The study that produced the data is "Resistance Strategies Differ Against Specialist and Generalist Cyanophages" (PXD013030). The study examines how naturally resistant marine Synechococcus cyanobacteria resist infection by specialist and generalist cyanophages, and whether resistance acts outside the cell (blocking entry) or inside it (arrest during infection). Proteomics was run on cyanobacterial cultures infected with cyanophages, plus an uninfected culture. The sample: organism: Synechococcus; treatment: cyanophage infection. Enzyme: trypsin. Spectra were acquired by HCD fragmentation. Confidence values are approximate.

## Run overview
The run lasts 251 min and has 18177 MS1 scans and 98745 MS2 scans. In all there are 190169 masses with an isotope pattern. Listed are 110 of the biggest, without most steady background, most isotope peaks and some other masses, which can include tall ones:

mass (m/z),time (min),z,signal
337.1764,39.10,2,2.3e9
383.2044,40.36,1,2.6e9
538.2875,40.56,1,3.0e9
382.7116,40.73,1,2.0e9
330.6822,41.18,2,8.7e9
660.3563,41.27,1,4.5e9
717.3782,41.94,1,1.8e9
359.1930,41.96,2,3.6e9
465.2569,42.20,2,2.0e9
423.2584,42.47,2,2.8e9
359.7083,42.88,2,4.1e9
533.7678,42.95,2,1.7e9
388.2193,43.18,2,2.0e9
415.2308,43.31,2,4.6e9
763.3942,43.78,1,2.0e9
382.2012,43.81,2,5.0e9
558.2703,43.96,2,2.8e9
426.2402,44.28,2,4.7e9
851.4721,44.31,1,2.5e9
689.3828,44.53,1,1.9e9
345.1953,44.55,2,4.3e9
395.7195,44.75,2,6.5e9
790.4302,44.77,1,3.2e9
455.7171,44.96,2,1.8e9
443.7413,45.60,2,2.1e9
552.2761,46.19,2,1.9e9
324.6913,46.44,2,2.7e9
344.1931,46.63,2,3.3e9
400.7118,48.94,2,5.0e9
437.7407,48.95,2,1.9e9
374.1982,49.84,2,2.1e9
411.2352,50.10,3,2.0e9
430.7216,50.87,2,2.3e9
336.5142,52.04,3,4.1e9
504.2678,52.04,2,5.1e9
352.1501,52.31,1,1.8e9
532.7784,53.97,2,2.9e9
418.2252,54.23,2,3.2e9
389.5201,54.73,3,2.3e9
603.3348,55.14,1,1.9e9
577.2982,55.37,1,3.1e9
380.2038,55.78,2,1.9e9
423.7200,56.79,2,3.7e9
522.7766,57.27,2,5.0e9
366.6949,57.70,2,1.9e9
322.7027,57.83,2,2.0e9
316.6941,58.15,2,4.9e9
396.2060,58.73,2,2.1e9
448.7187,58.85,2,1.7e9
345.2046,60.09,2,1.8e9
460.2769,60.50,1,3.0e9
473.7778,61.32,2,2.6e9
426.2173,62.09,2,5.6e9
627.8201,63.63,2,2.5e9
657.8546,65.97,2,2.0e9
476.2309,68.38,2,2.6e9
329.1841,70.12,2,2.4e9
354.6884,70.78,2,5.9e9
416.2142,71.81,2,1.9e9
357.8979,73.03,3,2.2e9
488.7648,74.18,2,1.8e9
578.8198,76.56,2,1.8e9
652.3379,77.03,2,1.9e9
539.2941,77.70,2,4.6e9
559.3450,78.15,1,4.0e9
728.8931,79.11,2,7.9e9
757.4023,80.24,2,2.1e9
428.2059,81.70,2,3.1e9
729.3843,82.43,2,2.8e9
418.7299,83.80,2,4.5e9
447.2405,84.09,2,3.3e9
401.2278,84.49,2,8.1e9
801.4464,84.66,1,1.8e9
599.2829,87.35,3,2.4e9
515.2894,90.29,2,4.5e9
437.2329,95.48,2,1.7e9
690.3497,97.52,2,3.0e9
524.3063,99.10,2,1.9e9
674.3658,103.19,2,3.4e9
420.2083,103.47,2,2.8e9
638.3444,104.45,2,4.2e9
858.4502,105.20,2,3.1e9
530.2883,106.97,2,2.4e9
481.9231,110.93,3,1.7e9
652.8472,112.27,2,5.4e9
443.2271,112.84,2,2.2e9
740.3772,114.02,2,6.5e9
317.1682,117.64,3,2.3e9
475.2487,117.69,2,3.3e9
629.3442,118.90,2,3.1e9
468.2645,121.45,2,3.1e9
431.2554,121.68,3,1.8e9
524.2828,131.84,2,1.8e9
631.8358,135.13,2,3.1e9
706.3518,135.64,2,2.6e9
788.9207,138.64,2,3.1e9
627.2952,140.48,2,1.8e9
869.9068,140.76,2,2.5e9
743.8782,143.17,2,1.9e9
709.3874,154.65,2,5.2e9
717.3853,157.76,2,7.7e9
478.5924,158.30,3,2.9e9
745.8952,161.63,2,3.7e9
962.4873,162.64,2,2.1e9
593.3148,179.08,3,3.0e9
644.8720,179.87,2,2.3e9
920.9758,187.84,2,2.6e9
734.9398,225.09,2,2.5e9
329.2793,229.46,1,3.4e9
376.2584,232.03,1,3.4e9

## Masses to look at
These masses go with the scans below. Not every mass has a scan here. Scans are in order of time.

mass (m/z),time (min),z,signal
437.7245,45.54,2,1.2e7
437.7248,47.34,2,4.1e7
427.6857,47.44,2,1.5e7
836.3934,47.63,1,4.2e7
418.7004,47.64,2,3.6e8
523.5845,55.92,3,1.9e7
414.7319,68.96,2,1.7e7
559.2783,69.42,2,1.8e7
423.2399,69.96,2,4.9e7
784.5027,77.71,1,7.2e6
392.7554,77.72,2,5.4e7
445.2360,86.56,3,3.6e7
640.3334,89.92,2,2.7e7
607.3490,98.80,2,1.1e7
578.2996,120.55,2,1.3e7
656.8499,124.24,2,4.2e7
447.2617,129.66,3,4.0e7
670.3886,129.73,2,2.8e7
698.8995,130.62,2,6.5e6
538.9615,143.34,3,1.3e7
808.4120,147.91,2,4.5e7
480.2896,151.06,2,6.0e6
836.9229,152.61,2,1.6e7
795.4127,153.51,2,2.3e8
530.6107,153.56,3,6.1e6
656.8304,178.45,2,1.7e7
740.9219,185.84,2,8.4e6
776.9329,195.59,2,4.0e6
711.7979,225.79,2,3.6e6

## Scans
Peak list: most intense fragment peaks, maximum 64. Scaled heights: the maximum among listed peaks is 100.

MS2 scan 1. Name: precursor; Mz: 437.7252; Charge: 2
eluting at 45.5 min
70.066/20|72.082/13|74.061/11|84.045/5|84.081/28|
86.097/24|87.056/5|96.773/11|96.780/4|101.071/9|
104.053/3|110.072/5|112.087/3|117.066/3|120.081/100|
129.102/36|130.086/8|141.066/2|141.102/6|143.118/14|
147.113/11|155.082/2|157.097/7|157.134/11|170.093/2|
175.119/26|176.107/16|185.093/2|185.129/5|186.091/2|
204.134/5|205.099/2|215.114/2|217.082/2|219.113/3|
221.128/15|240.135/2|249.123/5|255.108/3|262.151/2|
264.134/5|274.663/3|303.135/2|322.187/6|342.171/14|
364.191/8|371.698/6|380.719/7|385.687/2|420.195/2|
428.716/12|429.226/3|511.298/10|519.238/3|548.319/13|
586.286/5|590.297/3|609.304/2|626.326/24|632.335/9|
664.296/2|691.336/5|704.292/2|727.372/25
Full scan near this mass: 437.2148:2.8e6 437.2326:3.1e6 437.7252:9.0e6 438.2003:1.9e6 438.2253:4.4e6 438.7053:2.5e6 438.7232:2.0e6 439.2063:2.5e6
Top candidate: FTDLH(cam)GK (confidence 70%); else something unlisted (confidence 30%)
Assignments:
147.11 y1
204.13 y2
511.30 y4
626.33 y5
727.37 y6
364.19 y6^2+
249.12 b2
129.10 y1-H2O
130.09 y1-NH3
609.30 y5-NH3
221.13 a2
428.72 precursor-H2O^2+
217.08 int. TD
74.06 Imm-T
84.08 Imm-K-NH3
86.10 Imm-L/I
110.07 Imm-H
120.08 Imm-F

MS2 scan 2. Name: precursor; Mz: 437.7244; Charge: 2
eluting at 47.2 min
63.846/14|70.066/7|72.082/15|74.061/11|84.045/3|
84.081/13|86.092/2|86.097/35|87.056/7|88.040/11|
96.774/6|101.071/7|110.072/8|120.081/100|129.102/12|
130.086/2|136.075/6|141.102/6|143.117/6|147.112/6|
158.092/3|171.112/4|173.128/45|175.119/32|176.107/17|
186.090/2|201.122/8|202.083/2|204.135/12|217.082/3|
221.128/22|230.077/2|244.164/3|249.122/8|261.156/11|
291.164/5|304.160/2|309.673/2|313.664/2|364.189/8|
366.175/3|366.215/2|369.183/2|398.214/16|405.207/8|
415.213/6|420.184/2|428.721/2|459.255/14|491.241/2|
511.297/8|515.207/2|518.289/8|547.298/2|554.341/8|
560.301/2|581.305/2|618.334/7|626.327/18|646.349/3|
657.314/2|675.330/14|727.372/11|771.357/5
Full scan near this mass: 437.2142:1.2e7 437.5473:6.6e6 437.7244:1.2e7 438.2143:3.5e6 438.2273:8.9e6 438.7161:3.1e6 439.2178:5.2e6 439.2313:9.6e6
Top candidate: FTDLH(cam)GK (confidence 75%); else something unlisted (confidence 25%)
Assignments:
147.11 y1
204.14 y2
398.21 y3
511.30 y4
626.33 y5
313.66 y5^2+
727.37 y6
364.19 y6^2+
249.12 b2
129.10 y1-H2O
130.09 y1-NH3
221.13 a2
428.72 precursor-H2O^2+
217.08 int. TD
74.06 Imm-T
84.08 Imm-K-NH3
86.10 Imm-L/I
88.04 Imm-D
110.07 Imm-H
120.08 Imm-F

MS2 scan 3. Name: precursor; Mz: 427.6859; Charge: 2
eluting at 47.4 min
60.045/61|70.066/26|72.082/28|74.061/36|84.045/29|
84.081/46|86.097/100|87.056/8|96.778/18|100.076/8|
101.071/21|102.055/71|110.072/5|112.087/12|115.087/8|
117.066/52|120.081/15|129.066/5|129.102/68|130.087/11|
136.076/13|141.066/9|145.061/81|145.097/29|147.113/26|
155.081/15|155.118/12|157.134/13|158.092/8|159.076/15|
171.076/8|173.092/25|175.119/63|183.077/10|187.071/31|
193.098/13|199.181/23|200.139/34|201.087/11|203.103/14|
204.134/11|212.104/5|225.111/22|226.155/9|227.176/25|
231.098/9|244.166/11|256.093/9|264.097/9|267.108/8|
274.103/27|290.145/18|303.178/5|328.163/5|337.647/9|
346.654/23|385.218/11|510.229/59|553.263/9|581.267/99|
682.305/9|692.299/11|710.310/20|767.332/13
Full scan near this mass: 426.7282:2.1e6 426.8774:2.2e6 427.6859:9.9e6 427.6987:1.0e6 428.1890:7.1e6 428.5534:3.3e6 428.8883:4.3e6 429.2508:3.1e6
Top candidate: SGEAYD(cam)R (confidence 55%); else something unlisted (confidence 45%)
Assignments:
175.12 y1
510.23 y3
581.27 y4
710.31 y5
767.33 y6
145.06 b2
274.10 b3
158.09 y1-NH3
692.30 y5-H2O
346.65 y5-H2O^2+
256.09 b3-H2O
60.05 a1
117.07 a2
84.05 Imm-E-H2O
102.06 Imm-E
112.09 Imm-R-NH3
136.08 Imm-Y

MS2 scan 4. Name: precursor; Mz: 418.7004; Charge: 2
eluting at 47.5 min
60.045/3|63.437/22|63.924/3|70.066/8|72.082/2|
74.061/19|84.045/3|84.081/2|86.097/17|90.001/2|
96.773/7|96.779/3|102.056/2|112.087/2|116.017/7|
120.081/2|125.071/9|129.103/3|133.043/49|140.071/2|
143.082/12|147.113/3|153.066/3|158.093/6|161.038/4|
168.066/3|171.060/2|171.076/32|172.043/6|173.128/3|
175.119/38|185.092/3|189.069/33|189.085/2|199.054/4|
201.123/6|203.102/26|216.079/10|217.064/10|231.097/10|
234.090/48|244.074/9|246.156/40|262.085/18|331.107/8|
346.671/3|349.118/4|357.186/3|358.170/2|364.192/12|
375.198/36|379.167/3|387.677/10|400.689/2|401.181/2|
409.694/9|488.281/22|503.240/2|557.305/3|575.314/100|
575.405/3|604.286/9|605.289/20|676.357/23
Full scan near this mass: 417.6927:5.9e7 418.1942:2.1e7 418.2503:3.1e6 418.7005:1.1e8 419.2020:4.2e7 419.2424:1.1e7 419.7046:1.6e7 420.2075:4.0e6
Top candidate: C(cam)TSLEAR (confidence 99%)
Assignments:
175.12 y1
246.16 y2
375.20 y3
488.28 y4
575.31 y5
676.36 y6
262.09 b2
349.12 b3
158.09 y1-NH3
357.19 y3-H2O
358.17 y3-NH3
557.31 y5-H2O
244.07 b2-H2O
331.11 b3-H2O
133.04 a1
234.09 a2
409.69 precursor-H2O^2+
173.13 int. SL-CO
201.12 int. SL
60.05 Imm-S
74.06 Imm-T
84.05 Imm-E-H2O
86.10 Imm-L/I
102.06 Imm-E
112.09 Imm-R-NH3

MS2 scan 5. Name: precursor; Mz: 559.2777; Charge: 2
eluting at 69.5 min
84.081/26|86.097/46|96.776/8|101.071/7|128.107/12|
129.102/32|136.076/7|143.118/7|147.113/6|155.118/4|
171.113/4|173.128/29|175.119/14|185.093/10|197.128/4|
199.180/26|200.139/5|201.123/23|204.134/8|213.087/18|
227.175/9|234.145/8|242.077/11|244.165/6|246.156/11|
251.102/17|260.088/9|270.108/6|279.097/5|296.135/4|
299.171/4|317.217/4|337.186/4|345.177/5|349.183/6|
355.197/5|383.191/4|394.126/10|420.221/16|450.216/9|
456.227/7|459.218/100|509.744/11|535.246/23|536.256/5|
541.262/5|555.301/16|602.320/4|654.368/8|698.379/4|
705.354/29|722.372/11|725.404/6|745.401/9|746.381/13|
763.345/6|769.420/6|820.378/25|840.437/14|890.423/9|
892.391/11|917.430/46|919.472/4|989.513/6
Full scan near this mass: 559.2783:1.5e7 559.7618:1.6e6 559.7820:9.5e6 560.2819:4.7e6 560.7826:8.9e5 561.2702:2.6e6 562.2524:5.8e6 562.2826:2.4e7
Top candidate: VTPDGLDASSR (confidence 99%)
Assignments:
175.12 y1
349.18 y3
420.22 y4
535.25 y5
705.35 y7
820.38 y8
917.43 y9
459.22 y9^2+
509.74 y10^2+
201.12 b2
450.22 y9-H2O^2+
173.13 a2
143.12 int. GL-CO
171.11 int. GL
185.09 int. PD-CO
213.09 int. PD
270.11 int. PDG
383.19 int. PDGL
86.10 Imm-L/I

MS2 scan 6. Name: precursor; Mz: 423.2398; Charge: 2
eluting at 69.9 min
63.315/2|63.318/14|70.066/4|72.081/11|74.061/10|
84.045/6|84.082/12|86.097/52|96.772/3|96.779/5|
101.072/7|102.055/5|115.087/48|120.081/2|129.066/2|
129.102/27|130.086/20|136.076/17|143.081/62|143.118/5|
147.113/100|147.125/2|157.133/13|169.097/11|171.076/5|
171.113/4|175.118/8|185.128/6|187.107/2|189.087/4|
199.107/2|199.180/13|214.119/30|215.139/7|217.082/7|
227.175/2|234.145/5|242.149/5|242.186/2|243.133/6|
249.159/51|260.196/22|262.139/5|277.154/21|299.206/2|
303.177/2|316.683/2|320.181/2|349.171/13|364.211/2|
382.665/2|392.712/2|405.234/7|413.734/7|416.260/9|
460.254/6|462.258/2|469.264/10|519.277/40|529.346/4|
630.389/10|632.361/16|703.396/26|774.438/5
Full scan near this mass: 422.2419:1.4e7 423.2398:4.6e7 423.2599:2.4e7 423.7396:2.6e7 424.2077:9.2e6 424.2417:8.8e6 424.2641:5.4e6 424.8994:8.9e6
Top candidate: AAALGLSDK (confidence 99%)
Assignments:
147.11 y1
262.14 y2
349.17 y3
462.26 y4
519.28 y5
632.36 y6
316.68 y6^2+
703.40 y7
774.44 y8
143.08 b2
214.12 b3
129.10 y1-H2O
130.09 y1-NH3
115.09 a2
143.12 int. LG-CO
157.13 int. AL-CO
171.11 int. LG
185.13 int. AL
242.15 int. ALG
84.08 Imm-K-NH3
86.10 Imm-L/I

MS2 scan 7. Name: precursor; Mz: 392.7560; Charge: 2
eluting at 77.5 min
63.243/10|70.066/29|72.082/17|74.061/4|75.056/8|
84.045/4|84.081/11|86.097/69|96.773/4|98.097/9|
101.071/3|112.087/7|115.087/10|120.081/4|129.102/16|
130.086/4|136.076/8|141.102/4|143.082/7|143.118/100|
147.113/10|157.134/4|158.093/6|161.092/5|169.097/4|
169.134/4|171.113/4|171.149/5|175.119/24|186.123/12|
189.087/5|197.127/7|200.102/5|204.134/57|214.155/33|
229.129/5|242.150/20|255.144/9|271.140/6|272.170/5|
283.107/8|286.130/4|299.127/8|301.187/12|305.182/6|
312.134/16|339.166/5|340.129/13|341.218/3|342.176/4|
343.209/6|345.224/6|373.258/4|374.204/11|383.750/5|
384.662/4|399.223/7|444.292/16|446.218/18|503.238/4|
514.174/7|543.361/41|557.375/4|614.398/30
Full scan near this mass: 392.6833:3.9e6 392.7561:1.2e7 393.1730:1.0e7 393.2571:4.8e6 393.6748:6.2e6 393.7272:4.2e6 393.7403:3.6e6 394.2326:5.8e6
Top candidate: (cam)-IAVVVAR (confidence 85%); else something unlisted (confidence 15%)
Assignments:
175.12 y1
345.22 y3
444.29 y4
543.36 y5
614.40 y6
171.11 b1
242.15 b2
341.22 b3
158.09 y1-NH3
229.13 y2-NH3
143.12 a1
214.16 a2
383.75 precursor-H2O^2+
72.08 Imm-V
86.10 Imm-L/I
112.09 Imm-R-NH3

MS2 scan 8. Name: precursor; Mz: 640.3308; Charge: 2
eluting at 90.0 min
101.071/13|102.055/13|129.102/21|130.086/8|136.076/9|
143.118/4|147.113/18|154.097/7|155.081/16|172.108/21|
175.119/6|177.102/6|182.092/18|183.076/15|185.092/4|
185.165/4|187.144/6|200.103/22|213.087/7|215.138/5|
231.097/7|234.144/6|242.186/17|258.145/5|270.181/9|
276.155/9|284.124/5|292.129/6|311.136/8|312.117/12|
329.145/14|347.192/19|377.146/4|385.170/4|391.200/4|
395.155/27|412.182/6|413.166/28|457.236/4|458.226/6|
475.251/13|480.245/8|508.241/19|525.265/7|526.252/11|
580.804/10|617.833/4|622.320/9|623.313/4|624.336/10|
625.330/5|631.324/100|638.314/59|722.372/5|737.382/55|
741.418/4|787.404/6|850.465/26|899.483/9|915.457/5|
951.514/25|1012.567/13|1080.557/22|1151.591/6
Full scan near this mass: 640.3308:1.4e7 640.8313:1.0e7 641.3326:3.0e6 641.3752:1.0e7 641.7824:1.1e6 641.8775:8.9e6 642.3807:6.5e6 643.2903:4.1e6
Top candidate: QAETLVYQAEK (confidence 99%)
Assignments:
147.11 y1
276.16 y2
347.19 y3
475.25 y4
638.31 y5
737.38 y6
850.47 y7
951.51 y8
1080.56 y9
1151.59 y10
200.10 b2
329.15 b3
129.10 y1-H2O
130.09 y1-NH3
258.15 y2-H2O
457.24 y4-H2O
458.23 y4-NH3
182.09 b2-H2O
183.08 b2-NH3
311.14 b3-H2O
312.12 b3-NH3
412.18 b4-H2O
413.17 b4-NH3
525.27 b5-H2O
526.25 b5-NH3
624.34 b6-H2O
787.40 b7-H2O
915.46 b8-H2O
101.07 a1
172.11 a2
631.32 precursor-H2O^2+
187.14 int. TL-CO
213.09 int. ET-H2O
215.14 int. TL
231.10 int. ET
292.13 int. YQ
391.20 int. VYQ
102.06 Imm-E
136.08 Imm-Y

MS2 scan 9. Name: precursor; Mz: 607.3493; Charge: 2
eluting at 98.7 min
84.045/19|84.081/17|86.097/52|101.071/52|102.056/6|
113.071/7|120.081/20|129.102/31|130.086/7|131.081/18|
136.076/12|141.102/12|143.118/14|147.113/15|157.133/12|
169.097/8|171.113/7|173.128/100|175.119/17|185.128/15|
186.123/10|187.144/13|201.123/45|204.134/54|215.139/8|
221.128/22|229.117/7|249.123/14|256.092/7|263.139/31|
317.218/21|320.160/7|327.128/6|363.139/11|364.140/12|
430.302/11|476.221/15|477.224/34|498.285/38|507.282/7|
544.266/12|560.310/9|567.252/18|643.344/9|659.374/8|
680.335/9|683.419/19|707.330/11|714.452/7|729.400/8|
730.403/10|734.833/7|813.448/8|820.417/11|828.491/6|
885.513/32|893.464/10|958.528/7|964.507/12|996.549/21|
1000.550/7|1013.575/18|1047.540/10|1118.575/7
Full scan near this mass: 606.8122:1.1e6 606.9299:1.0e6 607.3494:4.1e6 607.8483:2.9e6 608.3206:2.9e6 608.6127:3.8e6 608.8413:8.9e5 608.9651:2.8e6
Top candidate: TVQGNGNLLIGK (confidence 99%)
Assignments:
147.11 y1
204.13 y2
317.22 y3
430.30 y4
714.45 y7
828.49 y8
885.51 y9
1013.58 y10
201.12 b2
129.10 y1-H2O
130.09 y1-NH3
186.12 y2-H2O
996.55 y10-NH3
173.13 a2
84.05 Imm-Q-NH3
84.08 Imm-K-NH3
86.10 Imm-L/I
101.07 Imm-Q

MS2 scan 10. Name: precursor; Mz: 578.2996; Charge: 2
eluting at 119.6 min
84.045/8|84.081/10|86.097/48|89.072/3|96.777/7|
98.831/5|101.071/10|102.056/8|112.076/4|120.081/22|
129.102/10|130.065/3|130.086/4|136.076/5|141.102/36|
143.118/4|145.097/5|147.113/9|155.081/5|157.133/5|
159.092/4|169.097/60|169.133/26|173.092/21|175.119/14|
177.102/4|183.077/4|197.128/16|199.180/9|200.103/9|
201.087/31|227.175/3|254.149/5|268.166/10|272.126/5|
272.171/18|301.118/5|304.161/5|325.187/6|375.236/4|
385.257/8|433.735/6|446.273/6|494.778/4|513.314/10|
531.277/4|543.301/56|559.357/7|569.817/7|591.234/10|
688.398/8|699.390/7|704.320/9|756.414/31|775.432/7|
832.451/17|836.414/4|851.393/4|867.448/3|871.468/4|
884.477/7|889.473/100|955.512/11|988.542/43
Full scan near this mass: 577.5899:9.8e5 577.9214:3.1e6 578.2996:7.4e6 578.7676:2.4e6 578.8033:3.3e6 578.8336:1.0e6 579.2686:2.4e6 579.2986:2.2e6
Top candidate: AEAQGWQLPR (confidence 99%)
Assignments:
175.12 y1
272.17 y2
385.26 y3
513.31 y4
699.39 y5
756.41 y6
884.48 y7
955.51 y8
201.09 b2
272.13 b3
867.45 y7-NH3
183.08 b2-H2O
173.09 a2
84.05 Imm-E-H2O
86.10 Imm-L/I
101.07 Imm-Q
102.06 Imm-E
159.09 Imm-W

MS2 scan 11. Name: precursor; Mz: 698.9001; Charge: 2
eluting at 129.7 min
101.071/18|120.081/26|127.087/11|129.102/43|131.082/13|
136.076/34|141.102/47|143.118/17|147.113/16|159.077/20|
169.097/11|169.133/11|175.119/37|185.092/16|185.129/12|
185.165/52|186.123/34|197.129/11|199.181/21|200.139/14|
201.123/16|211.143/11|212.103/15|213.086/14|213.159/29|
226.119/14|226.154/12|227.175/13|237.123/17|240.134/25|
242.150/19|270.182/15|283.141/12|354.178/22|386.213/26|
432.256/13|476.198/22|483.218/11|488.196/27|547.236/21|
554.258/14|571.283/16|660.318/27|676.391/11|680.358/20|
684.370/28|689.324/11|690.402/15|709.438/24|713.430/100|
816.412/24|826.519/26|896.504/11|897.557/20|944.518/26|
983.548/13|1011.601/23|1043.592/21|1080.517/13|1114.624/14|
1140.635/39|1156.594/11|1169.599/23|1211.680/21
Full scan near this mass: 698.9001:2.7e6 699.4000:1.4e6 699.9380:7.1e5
Top candidate: (cam)-KAENALPAILSGR (confidence 60%); else K(cam)AENALPAILSGR (confidence 25%)
Assignments (best match):
175.12 y1
432.26 y4
713.43 y7
826.52 y8
897.56 y9
1011.60 y10
1140.64 y11
1211.68 y12
186.12 b1
571.28 b5
684.37 b6
240.13 b2-NH3
483.22 b4-NH3
554.26 b5-NH3

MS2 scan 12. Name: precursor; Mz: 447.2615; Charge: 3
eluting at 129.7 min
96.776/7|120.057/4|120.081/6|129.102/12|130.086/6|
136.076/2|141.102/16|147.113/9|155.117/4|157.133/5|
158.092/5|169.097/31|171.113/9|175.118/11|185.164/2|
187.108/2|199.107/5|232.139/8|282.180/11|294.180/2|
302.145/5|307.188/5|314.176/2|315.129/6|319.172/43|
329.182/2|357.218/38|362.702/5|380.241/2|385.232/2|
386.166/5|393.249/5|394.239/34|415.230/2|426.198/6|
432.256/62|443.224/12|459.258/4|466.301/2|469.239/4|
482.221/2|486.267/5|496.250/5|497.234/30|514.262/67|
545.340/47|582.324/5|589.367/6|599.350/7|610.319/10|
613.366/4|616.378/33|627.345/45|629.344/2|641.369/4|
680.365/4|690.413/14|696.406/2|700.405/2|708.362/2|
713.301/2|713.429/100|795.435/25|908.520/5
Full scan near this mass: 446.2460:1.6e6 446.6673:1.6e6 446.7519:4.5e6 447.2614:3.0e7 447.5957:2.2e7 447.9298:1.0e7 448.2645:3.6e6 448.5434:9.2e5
Top candidate: KAENALPAILSGR (confidence 99%)
Assignments:
175.12 y1
232.14 y2
319.17 y3
432.26 y4
545.34 y5
616.38 y6
713.43 y7
357.22 y7^2+
329.18 b3
443.22 b4
514.26 b5
627.35 b6
314.18 b6^2+
362.70 b7^2+
795.44 b8
908.52 b9
158.09 y1-NH3
302.15 y3-NH3
415.23 y4-NH3
599.35 y6-NH3
696.41 y7-NH3
426.20 b4-NH3
496.25 b5-H2O
497.23 b5-NH3
610.32 b6-NH3
486.27 a5
141.10 int. PA-CO
169.10 int. PA
282.18 int. ALP
315.13 int. AEN
386.17 int. AENA

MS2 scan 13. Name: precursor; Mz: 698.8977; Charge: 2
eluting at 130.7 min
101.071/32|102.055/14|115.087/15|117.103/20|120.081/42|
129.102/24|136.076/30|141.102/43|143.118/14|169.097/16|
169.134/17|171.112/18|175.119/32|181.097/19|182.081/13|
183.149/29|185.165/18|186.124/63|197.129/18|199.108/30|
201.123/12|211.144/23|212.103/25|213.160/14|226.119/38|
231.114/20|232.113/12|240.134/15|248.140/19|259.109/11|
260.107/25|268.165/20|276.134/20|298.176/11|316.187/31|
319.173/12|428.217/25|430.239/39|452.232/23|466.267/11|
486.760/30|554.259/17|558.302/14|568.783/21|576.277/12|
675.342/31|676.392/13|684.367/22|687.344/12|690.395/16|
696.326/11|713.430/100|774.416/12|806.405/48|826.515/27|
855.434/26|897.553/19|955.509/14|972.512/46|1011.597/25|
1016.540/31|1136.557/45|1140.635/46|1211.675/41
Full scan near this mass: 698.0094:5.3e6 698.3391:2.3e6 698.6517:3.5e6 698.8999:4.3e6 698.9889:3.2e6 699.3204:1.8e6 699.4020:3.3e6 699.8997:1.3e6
Compared with scan 12, the neutral mass is about 57.02 Da heavier. Recurring here: scan 12's y1, y3 and y7. Moved by the same mass: scan 12's b6 to 684.37.
Top candidate: K(cam)AENALPAILSGR (confidence 70%); else (cam)-KAENALPAILSGR (confidence 20%)
Assignments (best match):
175.12 y1
319.17 y3
713.43 y7
826.52 y8
897.55 y9
1011.60 y10
1140.64 y11
1211.68 y12
684.37 b6
240.13 b2-NH3
554.26 b5-NH3
428.22 int. ENAL
102.06 Imm-E

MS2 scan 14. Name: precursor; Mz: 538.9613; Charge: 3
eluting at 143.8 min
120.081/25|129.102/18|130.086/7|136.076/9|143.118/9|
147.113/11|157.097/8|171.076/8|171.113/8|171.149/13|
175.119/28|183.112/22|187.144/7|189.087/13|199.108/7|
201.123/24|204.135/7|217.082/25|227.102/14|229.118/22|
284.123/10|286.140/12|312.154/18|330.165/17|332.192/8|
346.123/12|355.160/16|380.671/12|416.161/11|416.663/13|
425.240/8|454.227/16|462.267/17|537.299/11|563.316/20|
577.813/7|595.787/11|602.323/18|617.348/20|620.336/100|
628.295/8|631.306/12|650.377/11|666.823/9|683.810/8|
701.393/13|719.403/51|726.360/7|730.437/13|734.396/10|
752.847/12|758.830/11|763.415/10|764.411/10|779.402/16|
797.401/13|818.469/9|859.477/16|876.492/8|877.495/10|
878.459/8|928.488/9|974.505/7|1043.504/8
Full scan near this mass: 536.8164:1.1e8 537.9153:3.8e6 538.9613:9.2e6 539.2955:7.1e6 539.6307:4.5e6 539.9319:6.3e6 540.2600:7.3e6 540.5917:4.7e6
Top candidate: LDTLPEGAVVGTSSLR (confidence 99%)
Assignments:
175.12 y1
462.27 y4
563.32 y5
620.34 y6
719.40 y7
818.47 y8
229.12 b2
330.17 b3
726.36 b7
797.40 b8
602.32 y6-H2O
701.39 y7-H2O
577.81 y12-H2O^2+
312.15 b3-H2O
425.24 b4-H2O
878.46 b9-H2O
201.12 a2
129.10 int. VG-CO
143.12 int. AV-CO
157.10 int. VG
171.08 int. TS-H2O
171.11 int. AV
189.09 int. TS
199.11 int. PE-CO
217.08 int. DT
227.10 int. PE
284.12 int. PEG
355.16 int. PEGA
454.23 int. PEGAV

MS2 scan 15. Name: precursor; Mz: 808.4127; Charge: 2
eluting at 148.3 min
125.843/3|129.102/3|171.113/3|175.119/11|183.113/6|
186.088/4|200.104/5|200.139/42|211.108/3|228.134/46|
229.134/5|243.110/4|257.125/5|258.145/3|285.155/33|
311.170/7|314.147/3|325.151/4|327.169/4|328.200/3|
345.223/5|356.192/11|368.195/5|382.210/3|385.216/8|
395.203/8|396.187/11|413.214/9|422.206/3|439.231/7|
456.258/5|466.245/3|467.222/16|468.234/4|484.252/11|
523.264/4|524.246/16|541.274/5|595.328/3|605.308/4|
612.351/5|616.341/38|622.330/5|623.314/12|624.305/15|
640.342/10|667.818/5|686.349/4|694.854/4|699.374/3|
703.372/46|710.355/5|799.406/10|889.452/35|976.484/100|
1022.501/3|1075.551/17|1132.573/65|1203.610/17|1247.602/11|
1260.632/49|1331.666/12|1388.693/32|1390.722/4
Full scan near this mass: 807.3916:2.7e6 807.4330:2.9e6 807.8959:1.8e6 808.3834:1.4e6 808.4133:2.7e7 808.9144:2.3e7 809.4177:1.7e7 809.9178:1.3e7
Top candidate: NLGAGAGVSWSPSSGLR (confidence 99%)
Assignments:
175.12 y1
345.22 y3
616.34 y6
703.37 y7
889.45 y8
976.48 y9
1075.55 y10
1132.57 y11
1203.61 y12
1260.63 y13
1331.67 y14
1388.69 y15
694.85 y15^2+
228.13 b2
285.16 b3
356.19 b4
413.21 b5
484.25 b6
541.27 b7
640.34 b8
328.20 y3-NH3
686.35 y7-NH3
211.11 b2-NH3
395.20 b5-H2O
396.19 b5-NH3
466.25 b6-H2O
467.22 b6-NH3
523.26 b7-H2O
524.25 b7-NH3
622.33 b8-H2O
623.31 b8-NH3
200.14 a2
385.22 a5
456.26 a6
799.41 precursor-H2O^2+
171.11 int. LG
186.09 int. GAG
200.10 int. AGA
257.13 int. GAGA
258.15 int. SGL

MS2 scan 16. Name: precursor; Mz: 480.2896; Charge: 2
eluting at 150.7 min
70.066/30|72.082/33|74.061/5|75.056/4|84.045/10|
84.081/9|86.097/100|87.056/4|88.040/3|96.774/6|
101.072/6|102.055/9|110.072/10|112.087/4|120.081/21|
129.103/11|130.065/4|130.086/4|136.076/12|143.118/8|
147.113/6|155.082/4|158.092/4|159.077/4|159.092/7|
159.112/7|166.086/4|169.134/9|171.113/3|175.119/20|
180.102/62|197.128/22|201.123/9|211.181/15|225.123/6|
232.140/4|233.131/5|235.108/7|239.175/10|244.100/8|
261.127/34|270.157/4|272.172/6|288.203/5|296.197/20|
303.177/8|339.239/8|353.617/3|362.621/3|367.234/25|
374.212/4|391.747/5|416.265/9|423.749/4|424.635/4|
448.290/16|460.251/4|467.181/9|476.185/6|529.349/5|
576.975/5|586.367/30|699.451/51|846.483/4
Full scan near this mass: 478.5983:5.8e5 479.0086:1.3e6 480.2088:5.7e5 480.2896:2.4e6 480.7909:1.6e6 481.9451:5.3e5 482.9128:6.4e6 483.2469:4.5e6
Top candidate: LM(ox)LGLLAGR (confidence 99%)
Assignments:
175.12 y1
232.14 y2
303.18 y3
416.27 y4
529.35 y5
586.37 y6
699.45 y7
846.48 y8
423.75 y8^2+
261.13 b2
374.21 b3
158.09 y1-NH3
391.75 y8-CH4SO^2+
197.13 b2-CH4SO
367.23 b4-CH4SO
233.13 a2
448.29 precursor-CH4SO^2+
86.10 Imm-L/I
112.09 Imm-R-NH3

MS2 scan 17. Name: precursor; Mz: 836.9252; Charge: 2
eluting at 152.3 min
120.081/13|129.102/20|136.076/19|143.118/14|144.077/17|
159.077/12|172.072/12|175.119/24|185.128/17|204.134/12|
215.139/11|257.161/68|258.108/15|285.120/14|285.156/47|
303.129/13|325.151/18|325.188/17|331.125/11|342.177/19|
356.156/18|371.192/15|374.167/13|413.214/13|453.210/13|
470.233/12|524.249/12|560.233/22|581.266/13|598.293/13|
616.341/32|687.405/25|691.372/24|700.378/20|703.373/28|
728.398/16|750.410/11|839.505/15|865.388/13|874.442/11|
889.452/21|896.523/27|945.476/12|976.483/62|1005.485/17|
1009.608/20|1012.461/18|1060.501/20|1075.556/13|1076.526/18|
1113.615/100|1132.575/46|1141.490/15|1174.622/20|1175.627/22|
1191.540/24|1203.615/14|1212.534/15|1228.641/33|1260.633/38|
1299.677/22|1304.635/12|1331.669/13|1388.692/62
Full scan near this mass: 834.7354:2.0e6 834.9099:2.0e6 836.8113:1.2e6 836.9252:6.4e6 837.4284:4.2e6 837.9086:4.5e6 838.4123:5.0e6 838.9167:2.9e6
Against scan 15, this peptide measures about 57.03 Da heavier. Shared peaks include scan 15's y8, y9, y10, y11, y12, y13, y14 and y15. Shifted by that mass: scan 15's b2 to 285.16, b3 to 342.18, b4 to 413.21, b5 to 470.23, b7 to 598.29.
Top candidate: (cam)-NLGAGAGVSWSPSSGLR (confidence 50%); else something unlisted (confidence 50%)
Assignments:
175.12 y1
616.34 y6
703.37 y7
889.45 y8
976.48 y9
1075.56 y10
1132.58 y11
1203.62 y12
1260.63 y13
1331.67 y14
1388.69 y15
172.07 b1
285.16 b2
342.18 b3
413.21 b4
470.23 b5
598.29 b7
325.15 b3-NH3
453.21 b5-NH3
524.25 b6-NH3
581.27 b7-NH3
144.08 a1
257.16 a2

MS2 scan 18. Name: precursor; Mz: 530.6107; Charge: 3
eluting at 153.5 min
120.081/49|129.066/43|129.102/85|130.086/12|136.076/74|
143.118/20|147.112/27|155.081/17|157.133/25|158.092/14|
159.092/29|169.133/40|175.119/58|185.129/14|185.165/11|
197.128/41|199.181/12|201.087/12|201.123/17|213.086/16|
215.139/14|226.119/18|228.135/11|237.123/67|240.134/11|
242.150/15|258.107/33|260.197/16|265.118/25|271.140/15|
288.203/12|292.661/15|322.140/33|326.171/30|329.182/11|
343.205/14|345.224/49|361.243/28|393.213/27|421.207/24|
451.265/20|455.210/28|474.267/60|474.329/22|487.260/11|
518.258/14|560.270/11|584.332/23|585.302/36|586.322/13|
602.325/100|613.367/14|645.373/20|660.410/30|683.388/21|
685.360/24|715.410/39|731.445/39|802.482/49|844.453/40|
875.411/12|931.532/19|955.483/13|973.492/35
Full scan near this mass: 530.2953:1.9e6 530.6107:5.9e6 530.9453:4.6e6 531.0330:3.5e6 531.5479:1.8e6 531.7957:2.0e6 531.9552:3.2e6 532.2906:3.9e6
Top candidate: TYGVPVEEIQEGIR (confidence 99%)
Assignments:
175.12 y1
288.20 y2
345.22 y3
474.27 y4
602.33 y5
715.41 y6
844.45 y7
973.49 y8
265.12 b2
322.14 b3
421.21 b4
518.26 b5
875.41 b8
158.09 y1-NH3
292.66 y5-H2O^2+
955.48 y8-H2O
237.12 a2
393.21 a4
169.13 int. VP-CO
197.13 int. VP
242.15 int. IQ
258.11 int. QE
326.17 int. PVE
455.21 int. PVEE
136.08 Imm-Y

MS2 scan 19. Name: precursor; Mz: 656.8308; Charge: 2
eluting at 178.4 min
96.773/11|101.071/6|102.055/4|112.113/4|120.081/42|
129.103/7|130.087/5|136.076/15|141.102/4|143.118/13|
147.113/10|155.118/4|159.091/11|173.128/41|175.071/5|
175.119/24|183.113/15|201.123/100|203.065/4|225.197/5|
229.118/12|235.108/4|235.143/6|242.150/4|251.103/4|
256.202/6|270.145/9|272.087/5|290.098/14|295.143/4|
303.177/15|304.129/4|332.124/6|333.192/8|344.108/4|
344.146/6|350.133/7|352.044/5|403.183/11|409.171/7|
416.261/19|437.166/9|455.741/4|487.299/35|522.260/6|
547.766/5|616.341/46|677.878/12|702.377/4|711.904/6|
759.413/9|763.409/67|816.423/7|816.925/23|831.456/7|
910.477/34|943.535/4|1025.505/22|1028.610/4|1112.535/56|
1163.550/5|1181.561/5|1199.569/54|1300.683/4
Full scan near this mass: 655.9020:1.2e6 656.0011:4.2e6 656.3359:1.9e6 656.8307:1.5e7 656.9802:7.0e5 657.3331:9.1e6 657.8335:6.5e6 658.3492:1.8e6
Top candidate: ISSDFFEALQR (confidence 99%)
Assignments:
175.12 y1
303.18 y2
416.26 y3
487.30 y4
616.34 y5
763.41 y6
910.48 y7
455.74 y7^2+
1025.51 y8
1112.54 y9
1199.57 y10
201.12 b2
403.18 b4
547.77 y9-H2O^2+
1181.56 y10-H2O
183.11 b2-H2O
270.15 b3-H2O
173.13 a2
175.07 int. SS
203.07 int. SD
242.15 int. LQ
272.09 int. SSD-H2O
290.10 int. SSD
295.14 int. FF
332.12 int. SDF-H2O
350.13 int. SDF
437.17 int. SSDF
101.07 Imm-Q
102.06 Imm-E
120.08 Imm-F

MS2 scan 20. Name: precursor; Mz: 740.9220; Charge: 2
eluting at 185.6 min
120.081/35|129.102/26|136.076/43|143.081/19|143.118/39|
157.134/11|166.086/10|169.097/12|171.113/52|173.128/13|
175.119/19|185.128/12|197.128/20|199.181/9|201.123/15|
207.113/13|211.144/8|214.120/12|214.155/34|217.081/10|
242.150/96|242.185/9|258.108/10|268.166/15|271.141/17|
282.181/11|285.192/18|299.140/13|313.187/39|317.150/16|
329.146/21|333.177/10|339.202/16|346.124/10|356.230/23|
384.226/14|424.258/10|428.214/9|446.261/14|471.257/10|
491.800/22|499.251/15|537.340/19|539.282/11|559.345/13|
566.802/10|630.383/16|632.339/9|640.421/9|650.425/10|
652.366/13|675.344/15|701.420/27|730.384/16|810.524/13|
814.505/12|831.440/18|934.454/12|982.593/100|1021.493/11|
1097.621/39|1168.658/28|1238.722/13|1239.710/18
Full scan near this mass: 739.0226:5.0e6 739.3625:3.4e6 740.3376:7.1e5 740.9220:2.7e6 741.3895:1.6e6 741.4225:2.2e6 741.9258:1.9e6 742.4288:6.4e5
Top candidate: GLAAADPAIAALIE(cam)K (confidence 75%); else something unlisted (confidence 25%)
Assignments:
333.18 y2
446.26 y3
559.35 y4
630.38 y5
701.42 y6
814.51 y7
982.59 y9
491.80 y9^2+
1097.62 y10
1168.66 y11
171.11 b2
242.15 b3
313.19 b4
384.23 b5
499.25 b6
129.10 y1-H2O
143.12 a2
214.16 a3
285.19 a4
356.23 a5
471.26 a6
143.08 int. AA
157.13 int. LA-CO
169.10 int. PA
185.13 int. LA
214.12 int. AAA
258.11 int. AAD
282.18 int. PAI
329.15 int. AAAD
424.26 int. PAIAA
537.34 int. PAIAAL

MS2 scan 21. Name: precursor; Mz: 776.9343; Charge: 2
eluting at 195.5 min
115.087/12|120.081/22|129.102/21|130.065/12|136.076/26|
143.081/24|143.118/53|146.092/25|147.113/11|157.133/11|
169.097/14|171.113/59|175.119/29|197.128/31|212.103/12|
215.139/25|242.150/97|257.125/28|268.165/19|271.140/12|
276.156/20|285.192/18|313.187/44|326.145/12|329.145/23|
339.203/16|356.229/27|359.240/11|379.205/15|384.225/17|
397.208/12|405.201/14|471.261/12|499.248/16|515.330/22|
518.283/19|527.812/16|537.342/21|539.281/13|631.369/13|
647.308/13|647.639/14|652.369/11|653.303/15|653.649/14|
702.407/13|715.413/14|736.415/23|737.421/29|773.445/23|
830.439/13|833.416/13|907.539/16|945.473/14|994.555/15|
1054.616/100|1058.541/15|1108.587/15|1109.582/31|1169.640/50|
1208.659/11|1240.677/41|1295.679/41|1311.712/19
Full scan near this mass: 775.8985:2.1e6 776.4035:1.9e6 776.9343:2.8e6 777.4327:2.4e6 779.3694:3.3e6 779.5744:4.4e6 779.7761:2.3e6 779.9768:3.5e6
Top candidate: GLAAADPAIAALIEKE (confidence 99%)
Assignments:
276.16 y2
405.20 y3
518.28 y4
631.37 y5
702.41 y6
773.45 y7
1054.62 y10
527.81 y10^2+
1169.64 y11
1240.68 y12
1311.71 y13
171.11 b2
242.15 b3
313.19 b4
384.23 b5
499.25 b6
143.12 a2
285.19 a4
356.23 a5
115.09 int. AA-CO
143.08 int. AA
169.10 int. PA
329.15 int. AAAD
397.21 int. DPAI
537.34 int. PAIAAL

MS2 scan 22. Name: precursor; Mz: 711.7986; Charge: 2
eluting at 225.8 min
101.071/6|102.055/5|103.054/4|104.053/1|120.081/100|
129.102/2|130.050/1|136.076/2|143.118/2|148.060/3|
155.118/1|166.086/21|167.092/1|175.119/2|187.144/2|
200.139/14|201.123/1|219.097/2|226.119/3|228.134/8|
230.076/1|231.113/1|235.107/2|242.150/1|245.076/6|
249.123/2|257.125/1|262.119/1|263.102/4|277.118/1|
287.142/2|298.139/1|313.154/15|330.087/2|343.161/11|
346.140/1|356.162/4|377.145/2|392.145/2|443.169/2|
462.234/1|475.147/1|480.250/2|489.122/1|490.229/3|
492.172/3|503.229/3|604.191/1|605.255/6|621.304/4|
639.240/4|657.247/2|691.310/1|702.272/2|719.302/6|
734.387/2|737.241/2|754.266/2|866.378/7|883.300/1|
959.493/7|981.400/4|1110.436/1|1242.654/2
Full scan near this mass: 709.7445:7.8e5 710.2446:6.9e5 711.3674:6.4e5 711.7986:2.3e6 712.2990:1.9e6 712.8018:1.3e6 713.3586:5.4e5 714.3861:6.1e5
Top candidate: (cam)-AVDFDNFDEFF (confidence 70%); else something unlisted (confidence 30%)
Assignments:
166.09 y1
313.15 y2
228.13 b2
343.16 b3
490.23 b4
605.26 b5
719.30 b6
981.40 b8
1110.44 b9
702.27 b6-NH3
101.07 a1
200.14 a2
462.23 a4
230.08 int. DN
235.11 int. DF-CO
245.08 int. DE
249.12 int. EF-CO
262.12 int. NF
263.10 int. DF
277.12 int. EF
377.15 int. FDN
392.15 int. FDE
492.17 int. DFDN
102.06 Imm-E
120.08 Imm-F

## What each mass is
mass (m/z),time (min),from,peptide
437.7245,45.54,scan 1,FTDLH(cam)GK (uncertain)
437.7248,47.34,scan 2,FTDLH(cam)GK (uncertain)
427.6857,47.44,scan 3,SGEAYD(cam)R (uncertain)
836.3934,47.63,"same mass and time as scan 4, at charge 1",C(cam)TSLEAR
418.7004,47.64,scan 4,C(cam)TSLEAR
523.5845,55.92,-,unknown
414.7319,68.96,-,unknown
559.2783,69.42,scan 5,VTPDGLDASSR
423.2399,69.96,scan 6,AAALGLSDK
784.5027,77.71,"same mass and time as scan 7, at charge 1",(cam)-IAVVVAR
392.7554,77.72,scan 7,(cam)-IAVVVAR
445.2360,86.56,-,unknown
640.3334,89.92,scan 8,QAETLVYQAEK
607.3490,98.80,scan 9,TVQGNGNLLIGK
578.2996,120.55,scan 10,AEAQGWQLPR
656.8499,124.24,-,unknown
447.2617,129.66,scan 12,KAENALPAILSGR
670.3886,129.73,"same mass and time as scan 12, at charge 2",KAENALPAILSGR
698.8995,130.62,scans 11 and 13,K(cam)AENALPAILSGR (site uncertain)
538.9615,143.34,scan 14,LDTLPEGAVVGTSSLR
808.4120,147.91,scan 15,NLGAGAGVSWSPSSGLR
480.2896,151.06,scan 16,LM(ox)LGLLAGR
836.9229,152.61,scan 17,(cam)-NLGAGAGVSWSPSSGLR (uncertain)
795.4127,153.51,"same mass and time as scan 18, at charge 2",TYGVPVEEIQEGIR
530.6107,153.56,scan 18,TYGVPVEEIQEGIR
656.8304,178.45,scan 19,ISSDFFEALQR
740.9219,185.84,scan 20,GLAAADPAIAALIE(cam)K (uncertain)
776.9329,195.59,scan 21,GLAAADPAIAALIEKE
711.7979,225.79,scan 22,(cam)-AVDFDNFDEFF (uncertain)